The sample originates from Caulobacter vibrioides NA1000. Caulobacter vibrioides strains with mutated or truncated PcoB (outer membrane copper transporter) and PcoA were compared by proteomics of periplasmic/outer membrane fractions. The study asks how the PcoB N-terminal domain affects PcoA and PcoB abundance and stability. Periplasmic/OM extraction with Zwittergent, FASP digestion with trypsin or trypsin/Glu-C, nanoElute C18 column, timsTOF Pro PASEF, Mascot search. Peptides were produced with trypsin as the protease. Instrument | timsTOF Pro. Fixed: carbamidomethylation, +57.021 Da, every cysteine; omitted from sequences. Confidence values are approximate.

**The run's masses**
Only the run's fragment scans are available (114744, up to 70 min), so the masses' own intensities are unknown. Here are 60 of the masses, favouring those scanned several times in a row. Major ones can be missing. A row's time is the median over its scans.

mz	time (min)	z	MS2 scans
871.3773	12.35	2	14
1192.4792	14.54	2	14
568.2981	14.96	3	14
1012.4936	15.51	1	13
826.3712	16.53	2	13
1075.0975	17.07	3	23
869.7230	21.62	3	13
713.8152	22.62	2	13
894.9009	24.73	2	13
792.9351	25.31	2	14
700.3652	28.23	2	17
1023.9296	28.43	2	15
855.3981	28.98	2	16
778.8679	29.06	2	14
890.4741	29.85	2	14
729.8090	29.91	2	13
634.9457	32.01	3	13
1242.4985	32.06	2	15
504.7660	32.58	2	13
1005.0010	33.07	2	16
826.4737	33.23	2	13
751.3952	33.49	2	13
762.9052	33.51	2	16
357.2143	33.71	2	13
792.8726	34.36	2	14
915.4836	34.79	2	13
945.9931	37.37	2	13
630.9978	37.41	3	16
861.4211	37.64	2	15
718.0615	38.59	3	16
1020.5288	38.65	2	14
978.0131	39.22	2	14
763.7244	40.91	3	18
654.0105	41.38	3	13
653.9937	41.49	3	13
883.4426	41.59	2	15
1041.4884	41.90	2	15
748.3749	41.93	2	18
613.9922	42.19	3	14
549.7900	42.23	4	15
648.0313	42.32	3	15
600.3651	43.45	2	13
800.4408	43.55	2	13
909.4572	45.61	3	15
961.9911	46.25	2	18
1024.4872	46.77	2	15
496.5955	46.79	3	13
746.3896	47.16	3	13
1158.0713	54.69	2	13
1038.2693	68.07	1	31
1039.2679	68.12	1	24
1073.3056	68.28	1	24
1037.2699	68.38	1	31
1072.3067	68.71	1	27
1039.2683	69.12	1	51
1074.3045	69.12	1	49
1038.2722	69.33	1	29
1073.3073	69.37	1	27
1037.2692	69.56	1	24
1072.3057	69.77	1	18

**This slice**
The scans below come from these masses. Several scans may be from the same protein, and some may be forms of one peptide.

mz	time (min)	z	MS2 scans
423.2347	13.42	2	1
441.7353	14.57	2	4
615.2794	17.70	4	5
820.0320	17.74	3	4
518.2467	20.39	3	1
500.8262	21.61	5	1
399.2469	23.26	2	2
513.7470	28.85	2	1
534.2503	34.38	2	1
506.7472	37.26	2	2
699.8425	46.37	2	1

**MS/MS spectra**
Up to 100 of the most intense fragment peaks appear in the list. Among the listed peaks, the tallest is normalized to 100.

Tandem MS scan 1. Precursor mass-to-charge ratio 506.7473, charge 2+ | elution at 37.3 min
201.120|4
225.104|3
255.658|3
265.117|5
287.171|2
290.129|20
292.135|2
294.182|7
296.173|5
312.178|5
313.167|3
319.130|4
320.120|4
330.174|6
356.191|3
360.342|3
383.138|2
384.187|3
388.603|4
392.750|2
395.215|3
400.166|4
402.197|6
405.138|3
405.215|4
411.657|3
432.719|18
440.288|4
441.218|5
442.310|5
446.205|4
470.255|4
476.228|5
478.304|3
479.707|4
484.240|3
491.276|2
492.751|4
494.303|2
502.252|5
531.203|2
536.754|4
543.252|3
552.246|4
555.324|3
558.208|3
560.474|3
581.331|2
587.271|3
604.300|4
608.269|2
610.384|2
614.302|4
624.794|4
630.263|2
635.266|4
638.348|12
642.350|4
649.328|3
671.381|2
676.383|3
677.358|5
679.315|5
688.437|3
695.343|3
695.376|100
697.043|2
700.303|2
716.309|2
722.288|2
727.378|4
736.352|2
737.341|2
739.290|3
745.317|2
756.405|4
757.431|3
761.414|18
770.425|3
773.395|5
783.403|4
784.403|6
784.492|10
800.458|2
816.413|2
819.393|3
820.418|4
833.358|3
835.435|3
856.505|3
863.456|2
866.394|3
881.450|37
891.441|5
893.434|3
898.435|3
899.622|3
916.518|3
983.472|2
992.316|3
Assignment: MWGGSLSFK
Est. probability: 0.50
Could also be: MWGGSISFK [0.50]
These differ only by I and L, which have the same mass.
Source protein: Cytochrome c oxidase subunit 1 (coxA, A0A0H3CDH9)
What each peak is, assuming the first: 695.38 is y7 | 881.45 is y8 | 290.13 is a2 | 432.72 is y8-NH3++ | 638.35 is y6 | 294.18 is y2 | 677.36 is y7-H2O | 866.39 is b8 | 494.30 is y4 | 863.46 is y8-H2O | 581.33 is y5

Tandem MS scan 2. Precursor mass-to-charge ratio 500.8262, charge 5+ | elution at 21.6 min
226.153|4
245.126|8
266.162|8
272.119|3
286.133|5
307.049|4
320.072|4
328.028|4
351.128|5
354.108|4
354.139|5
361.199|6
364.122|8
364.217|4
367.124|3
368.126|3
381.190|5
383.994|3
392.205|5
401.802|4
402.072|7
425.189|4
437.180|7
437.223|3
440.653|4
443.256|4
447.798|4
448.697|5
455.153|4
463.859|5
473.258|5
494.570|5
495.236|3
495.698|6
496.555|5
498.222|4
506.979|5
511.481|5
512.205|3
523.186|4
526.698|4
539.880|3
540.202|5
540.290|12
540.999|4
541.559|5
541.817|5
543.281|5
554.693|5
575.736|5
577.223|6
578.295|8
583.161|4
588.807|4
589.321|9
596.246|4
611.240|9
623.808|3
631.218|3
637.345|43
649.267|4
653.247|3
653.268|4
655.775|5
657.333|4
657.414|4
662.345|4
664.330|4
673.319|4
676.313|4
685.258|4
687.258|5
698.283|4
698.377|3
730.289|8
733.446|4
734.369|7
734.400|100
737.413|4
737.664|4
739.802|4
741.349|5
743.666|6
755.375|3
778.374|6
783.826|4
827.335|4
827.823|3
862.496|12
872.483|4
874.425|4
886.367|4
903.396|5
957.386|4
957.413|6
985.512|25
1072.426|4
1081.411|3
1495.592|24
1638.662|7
Assignment: [Acetyl]-ASAADTHDHAHDDDHKPPFFAR
Est. probability: 0.90
Source protein: Cytochrome c oxidase subunit 1 (coxA, A0A0H3CDH9)
What each peak is: 734.40 is y6 | 637.35 is y5 | 540.29 is y4 | 862.50 is y7 | 743.67 is y19+++ | 381.19 is int. DHK | 741.35 is y12++ | 354.14 is int. DTH | 494.57 is y12+++ | 272.12 is b3

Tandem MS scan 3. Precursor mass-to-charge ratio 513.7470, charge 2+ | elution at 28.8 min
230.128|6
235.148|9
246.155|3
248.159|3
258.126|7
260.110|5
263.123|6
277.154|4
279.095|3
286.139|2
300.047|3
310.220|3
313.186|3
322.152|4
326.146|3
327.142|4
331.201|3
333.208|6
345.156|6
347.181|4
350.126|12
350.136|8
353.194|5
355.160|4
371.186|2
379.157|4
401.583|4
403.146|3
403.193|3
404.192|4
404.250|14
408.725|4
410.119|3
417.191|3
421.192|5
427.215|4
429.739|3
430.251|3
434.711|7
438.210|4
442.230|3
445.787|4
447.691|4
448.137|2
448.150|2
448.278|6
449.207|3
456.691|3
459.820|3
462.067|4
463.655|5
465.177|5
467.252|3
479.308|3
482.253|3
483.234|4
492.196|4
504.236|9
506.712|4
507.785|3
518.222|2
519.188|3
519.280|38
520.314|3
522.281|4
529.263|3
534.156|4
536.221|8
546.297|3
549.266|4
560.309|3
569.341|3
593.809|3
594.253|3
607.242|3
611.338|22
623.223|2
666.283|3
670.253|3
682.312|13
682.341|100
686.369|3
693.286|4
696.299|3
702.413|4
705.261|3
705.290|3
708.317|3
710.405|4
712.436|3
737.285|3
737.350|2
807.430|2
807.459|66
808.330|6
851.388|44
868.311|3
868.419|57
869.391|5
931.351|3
Assignment: SAWYDAVSK
Est. probability: 0.99
Source protein: Glutathione S-transferase (CCNA_00146, A0A0H3C3W1)
What each peak is: 682.34 is y6 | 868.42 is y7 | 851.39 is y7-NH3 | 519.28 is y5 | 404.25 is y4 | 350.14 is int. YDA | 434.71 is y7++ | 345.16 is b3 | 465.18 is int. WYD | 327.14 is b3-H2O | 286.14 is int. DAV

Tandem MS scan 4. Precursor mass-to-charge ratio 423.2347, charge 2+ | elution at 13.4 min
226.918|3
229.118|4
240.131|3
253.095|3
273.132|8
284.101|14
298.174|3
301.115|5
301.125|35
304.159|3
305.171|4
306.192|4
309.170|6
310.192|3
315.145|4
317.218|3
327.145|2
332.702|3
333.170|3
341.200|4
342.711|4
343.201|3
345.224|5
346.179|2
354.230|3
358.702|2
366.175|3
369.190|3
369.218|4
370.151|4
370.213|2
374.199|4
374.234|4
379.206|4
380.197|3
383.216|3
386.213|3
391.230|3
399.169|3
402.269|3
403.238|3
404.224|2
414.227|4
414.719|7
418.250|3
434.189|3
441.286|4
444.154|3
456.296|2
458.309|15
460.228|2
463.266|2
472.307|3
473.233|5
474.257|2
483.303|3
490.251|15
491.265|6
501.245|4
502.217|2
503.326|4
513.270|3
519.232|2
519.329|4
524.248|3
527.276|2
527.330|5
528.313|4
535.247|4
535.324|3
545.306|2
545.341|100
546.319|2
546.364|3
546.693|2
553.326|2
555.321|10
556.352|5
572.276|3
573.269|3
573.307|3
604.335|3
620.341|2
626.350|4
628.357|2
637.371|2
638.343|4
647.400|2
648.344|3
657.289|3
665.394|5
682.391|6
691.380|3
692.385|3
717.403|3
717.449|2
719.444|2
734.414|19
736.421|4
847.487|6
Assignment: YHSLAVR
Est. probability: 0.99
Source protein: Anthranilate synthase component II/para-aminobenzoate synthase glutamine amidotransferase component II (CCNA_01974, A0A0H3C7W3)
What each peak is: 545.34 is y5 | 301.13 is b2 | 458.31 is y4 | 273.13 is a2 | 414.72 is prec-NH3++ | 682.39 is y6 | 527.33 is y5-H2O | 345.22 is y3 | 370.15 is b3-H2O | 414.23 is prec-H2O++ | 441.29 is y4-NH3 | 528.31 is y5-NH3 | 501.25 is b4 | 332.70 is y6-H2O++ | 572.28 is b5

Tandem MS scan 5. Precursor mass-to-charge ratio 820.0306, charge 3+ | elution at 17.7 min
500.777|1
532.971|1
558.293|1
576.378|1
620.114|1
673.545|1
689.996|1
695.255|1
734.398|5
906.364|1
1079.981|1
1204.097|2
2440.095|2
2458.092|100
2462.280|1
Assignment: ASAADTHDHAHDDDHKPPFFAR
Est. probability: 0.60
Source protein: Cytochrome c oxidase subunit 1 (coxA, A0A0H3CDH9), if the peptide is right
What each peak is: 2458.09 is prec | 734.40 is y6 | 906.36 is b9

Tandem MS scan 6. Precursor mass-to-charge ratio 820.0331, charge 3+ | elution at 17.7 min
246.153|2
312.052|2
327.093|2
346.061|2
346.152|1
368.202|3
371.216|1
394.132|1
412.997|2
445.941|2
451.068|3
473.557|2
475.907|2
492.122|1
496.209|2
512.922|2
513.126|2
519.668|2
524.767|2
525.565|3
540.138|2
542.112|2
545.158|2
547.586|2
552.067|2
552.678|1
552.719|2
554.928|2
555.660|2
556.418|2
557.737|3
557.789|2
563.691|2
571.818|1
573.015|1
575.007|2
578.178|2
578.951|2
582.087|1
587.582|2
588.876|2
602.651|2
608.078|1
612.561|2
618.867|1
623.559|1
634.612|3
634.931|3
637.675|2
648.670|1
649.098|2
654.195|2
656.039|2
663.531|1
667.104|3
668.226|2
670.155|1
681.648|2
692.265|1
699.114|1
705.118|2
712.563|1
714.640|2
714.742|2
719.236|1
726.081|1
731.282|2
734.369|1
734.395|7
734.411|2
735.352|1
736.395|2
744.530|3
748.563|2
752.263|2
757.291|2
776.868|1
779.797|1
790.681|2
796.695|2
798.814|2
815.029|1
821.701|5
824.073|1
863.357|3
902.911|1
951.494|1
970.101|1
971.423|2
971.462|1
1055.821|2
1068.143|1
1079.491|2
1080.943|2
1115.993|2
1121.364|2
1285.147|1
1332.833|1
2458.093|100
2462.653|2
Assignment: ASAADTHDHAHDDDHKPPFFAR
Est. probability: 0.90
Source protein: Cytochrome c oxidase subunit 1 (coxA, A0A0H3CDH9)
What each peak is: 2458.09 is prec | 734.40 is y6 | 557.74 is b11++ | 557.79 is y9++ | 1079.49 is y18++ | 798.81 is b15++ | 246.15 is y2 | 971.42 is y16++ | 902.91 is y15++ | 776.87 is y13++

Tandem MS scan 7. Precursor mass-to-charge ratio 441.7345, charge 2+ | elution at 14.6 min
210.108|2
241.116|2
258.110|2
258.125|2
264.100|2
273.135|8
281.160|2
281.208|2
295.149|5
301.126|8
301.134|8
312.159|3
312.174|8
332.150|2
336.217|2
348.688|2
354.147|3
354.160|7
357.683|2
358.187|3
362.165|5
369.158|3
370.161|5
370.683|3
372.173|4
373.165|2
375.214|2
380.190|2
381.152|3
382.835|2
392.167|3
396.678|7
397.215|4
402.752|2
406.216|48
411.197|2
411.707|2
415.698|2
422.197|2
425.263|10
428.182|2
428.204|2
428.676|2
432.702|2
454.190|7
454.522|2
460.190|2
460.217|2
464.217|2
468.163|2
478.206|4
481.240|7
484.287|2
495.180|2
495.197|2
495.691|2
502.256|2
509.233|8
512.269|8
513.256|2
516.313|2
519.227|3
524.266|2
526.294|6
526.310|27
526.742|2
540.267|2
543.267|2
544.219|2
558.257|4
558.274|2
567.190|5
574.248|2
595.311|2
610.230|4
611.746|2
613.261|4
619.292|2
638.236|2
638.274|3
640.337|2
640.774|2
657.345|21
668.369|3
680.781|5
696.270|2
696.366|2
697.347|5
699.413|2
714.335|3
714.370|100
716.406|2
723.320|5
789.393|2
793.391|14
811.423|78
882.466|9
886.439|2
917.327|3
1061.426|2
Assignment: APGMTLHR
Est. probability: 0.99
Source protein: Cytochrome c oxidase subunit 1 (coxA, A0A0H3CDH9)
What each peak is: 714.37 is y6 | 811.42 is y7 | 406.22 is y7++ | 526.31 is y4 | 657.35 is y5 | 425.26 is y3 | 882.47 is prec | 312.17 is y2 | 697.35 is y6-NH3 | 295.15 is y2-NH3 | 397.22 is y7-H2O++ | 696.37 is y6-H2O | 357.68 is y6++ | 348.69 is y6-H2O++

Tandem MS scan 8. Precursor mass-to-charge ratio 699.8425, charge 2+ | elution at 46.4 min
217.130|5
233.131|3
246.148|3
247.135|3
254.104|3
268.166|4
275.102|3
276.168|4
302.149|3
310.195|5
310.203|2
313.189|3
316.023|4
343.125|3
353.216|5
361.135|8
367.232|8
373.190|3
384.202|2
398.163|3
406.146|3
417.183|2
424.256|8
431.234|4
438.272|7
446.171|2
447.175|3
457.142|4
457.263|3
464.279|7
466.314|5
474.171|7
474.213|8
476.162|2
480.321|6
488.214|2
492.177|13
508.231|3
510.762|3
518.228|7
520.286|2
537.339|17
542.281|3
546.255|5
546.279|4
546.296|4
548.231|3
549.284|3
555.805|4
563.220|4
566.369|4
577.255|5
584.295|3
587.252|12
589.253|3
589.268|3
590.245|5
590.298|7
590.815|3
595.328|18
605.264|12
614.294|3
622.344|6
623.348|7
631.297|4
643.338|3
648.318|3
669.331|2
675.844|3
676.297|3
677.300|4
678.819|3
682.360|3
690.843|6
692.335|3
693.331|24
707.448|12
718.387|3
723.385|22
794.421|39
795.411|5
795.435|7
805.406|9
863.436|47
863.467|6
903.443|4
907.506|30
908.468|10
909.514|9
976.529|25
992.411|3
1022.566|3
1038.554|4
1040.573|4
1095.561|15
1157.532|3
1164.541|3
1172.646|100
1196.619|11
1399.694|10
Assignment: SDTGMLAQMGIFK
Est. probability: 0.99
Source protein: Cytochrome c oxidase subunit 1 (coxA, A0A0H3CDH9)
What each peak is: 794.42 is y7 | 907.51 is y8 | 723.39 is y6 | 595.33 is y5 | 1095.56 is y10 | 492.18 is b5 | 605.26 is b6 | 587.25 is b6-H2O | 1196.62 is y11 | 361.14 is b4 | 474.17 is b5-H2O | 590.30 is y11-NH3++ | 464.28 is y4 | 690.84 is prec-H2O++ | 1038.55 is y9 | 313.19 is int. LAQ | 373.19 is int. GMLA | 676.30 is b7 | 992.41 is b10 | 343.13 is b4-H2O

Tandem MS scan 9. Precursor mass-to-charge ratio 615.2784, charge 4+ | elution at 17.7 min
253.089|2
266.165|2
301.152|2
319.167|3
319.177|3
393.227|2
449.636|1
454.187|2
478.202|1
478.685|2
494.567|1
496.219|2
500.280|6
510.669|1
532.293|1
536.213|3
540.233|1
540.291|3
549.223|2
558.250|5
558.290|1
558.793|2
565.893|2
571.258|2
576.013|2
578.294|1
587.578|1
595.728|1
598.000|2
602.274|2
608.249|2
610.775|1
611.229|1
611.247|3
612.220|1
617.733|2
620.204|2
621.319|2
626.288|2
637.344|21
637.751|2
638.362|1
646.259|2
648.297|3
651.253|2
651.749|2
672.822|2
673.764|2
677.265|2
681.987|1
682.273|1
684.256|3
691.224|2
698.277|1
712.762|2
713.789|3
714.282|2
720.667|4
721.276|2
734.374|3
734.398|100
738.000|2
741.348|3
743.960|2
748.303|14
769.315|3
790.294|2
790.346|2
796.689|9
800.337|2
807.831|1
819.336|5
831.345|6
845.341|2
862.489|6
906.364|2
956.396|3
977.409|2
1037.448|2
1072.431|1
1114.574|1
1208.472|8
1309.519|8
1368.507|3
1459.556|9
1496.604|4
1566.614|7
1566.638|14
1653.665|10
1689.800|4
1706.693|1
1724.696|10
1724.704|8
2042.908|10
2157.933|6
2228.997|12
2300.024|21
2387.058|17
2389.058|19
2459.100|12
Against scan 2, this peptide measures about 42.01 Da lighter. Recurring here: scan 2's y4, y5, y6, y7, y12++ and y12+++.
Assignment: ASAADTHDHAHDDDHKPPFFAR
Est. probability: 0.99
Source protein: Cytochrome c oxidase subunit 1 (coxA, A0A0H3CDH9)
What each peak is: 734.40 is y6 | 2300.02 is y20 | 637.34 is y5 | 2387.06 is y21 | 2229.00 is y19 | 2042.91 is y17 | 1459.56 is b14 | 1724.70 is b16 | 2157.93 is y18 | 500.28 is y8++ | 862.49 is y7 | 1689.80 is y14 | 540.29 is y4 | 741.35 is y12++ | 769.32 is b8 | 319.18 is y5++ | 393.23 is y3 | 301.15 is b4 | 906.36 is b9 | 721.28 is b14-H2O++ | 672.82 is y11++ | 496.22 is int. DDHK | 602.27 is y15+++ | 977.41 is b10 | 1706.69 is b16-H2O | 610.78 is prec-H2O++++ | 494.57 is y12+++ | 1114.57 is y9

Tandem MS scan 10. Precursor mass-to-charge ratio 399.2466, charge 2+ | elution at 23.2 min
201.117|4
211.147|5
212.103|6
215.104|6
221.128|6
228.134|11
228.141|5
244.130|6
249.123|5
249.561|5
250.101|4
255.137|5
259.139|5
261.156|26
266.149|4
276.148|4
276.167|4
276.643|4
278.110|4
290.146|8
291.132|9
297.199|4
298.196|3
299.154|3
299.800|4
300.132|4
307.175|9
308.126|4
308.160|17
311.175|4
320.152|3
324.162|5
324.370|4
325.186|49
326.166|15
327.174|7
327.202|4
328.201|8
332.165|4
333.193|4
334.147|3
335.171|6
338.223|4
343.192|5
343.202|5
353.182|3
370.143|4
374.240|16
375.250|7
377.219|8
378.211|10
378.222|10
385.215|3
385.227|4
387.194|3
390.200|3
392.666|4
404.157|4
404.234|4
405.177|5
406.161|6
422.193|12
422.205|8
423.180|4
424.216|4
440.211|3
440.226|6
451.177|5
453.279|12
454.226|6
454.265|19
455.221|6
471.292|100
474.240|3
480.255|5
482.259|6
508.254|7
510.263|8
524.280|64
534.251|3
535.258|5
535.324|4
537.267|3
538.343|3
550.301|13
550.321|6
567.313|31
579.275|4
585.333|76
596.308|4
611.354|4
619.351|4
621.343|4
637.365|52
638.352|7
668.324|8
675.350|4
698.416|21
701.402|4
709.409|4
Assignment: VLNPLNK
Est. probability: 0.99
Source protein: Glutathione S-transferase (CCNA_00146, A0A0H3C3W1)
What each peak is: 471.29 is y4 | 585.33 is y5 | 325.19 is int. LNP | 261.16 is y2 | 698.42 is y6 | 454.27 is y4-NH3 | 374.24 is y3 | 453.28 is y4-H2O | 244.13 is y2-NH3 | 327.20 is b3

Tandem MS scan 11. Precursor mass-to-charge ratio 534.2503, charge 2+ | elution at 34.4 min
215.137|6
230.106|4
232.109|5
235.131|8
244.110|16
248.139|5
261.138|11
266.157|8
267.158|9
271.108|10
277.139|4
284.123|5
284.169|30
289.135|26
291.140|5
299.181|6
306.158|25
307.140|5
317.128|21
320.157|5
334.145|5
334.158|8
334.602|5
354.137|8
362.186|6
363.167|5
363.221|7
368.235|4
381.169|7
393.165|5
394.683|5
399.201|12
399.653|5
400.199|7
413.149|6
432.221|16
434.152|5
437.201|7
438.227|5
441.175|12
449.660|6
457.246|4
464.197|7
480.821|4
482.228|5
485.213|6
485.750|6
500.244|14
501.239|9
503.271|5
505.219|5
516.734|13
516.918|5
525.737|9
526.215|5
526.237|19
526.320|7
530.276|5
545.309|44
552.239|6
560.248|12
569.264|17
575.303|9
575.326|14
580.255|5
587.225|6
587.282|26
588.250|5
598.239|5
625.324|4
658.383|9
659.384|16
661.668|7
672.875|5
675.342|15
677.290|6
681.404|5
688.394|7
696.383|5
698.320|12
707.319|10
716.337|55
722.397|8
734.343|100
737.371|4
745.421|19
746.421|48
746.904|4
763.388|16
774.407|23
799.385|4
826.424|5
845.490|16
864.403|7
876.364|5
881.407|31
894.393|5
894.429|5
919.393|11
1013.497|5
Assignment: WFFSTN[Deamidated]HK
Est. probability: 0.98
Source protein: Cytochrome c oxidase subunit 1 (coxA, A0A0H3CDH9)
What each peak is: 734.34 is y6 | 716.34 is y6-H2O | 881.41 is y7 | 284.17 is y2 | 587.28 is y5 | 306.16 is a2 | 569.26 is y5-H2O | 500.24 is y4 | 399.20 is y3 | 525.74 is prec-NH3++ | 354.14 is int. TN[Deamidated]H | 334.16 is b2 | 864.40 is y7-NH3 | 482.23 is y4-H2O

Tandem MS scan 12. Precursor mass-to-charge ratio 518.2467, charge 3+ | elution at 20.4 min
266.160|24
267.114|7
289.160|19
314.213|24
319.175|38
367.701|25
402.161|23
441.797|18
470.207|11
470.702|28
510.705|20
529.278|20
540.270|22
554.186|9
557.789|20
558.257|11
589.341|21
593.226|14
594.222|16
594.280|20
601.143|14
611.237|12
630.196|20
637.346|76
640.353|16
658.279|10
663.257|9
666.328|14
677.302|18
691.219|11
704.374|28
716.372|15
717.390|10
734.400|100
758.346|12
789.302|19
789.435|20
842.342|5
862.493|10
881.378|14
Compared with scan 9, this peptide measures about 905.37 Da lighter. The peaks in common include scan 9's y5, y5++, y6 and y7. Moved by the same mass: scan 9's b14 to 554.19 (b5 here).
Assignment: AHDDDHKPPFFAR
Est. probability: 0.85
Source protein: Cytochrome c oxidase subunit 1 (coxA, A0A0H3CDH9)
What each peak is: 734.40 is y6 | 637.35 is y5 | 319.18 is y5++ | 367.70 is y6++ | 557.79 is y9++ | 862.49 is y7 | 554.19 is b5

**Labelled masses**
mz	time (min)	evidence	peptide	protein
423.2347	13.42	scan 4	YHSLAVR	Anthranilate synthase component II/para-aminobenzoate synthase glutamine amidotransferase component II (A0A0H3C7W3)
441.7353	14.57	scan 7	APGMTLHR	coxA
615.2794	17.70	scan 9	ASAADTHDHAHDDDHKPPFFAR	coxA
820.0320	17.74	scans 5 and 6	ASAADTHDHAHDDDHKPPFFAR	coxA
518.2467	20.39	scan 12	AHDDDHKPPFFAR	coxA
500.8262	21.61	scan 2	[Acetyl]-ASAADTHDHAHDDDHKPPFFAR	coxA
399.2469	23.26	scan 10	VLNPLNK	Glutathione S-transferase (A0A0H3C3W1)
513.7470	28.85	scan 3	SAWYDAVSK	Glutathione S-transferase (A0A0H3C3W1)
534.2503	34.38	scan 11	WFFSTN[Deamidated]HK	coxA
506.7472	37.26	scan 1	MWGGSLSFK (I or L uncertain)	coxA
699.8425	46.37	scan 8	SDTGMLAQMGIFK	coxA

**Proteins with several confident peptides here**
- Scans 1, 2, 6, 7, 8, 9, 11 and 12: 6 peptides of Cytochrome c oxidase subunit 1 (coxA, A0A0H3CDH9). These scans cover residues 2-31, 68-80, 207-214 and 360-368 of its 552 residues. Scan 5 may belong here too.
- Scans 3 and 10: 2 peptides of Glutathione S-transferase (CCNA_00146, A0A0H3C3W1). These scans cover residues 43-49 and 177-185 of its 197 residues.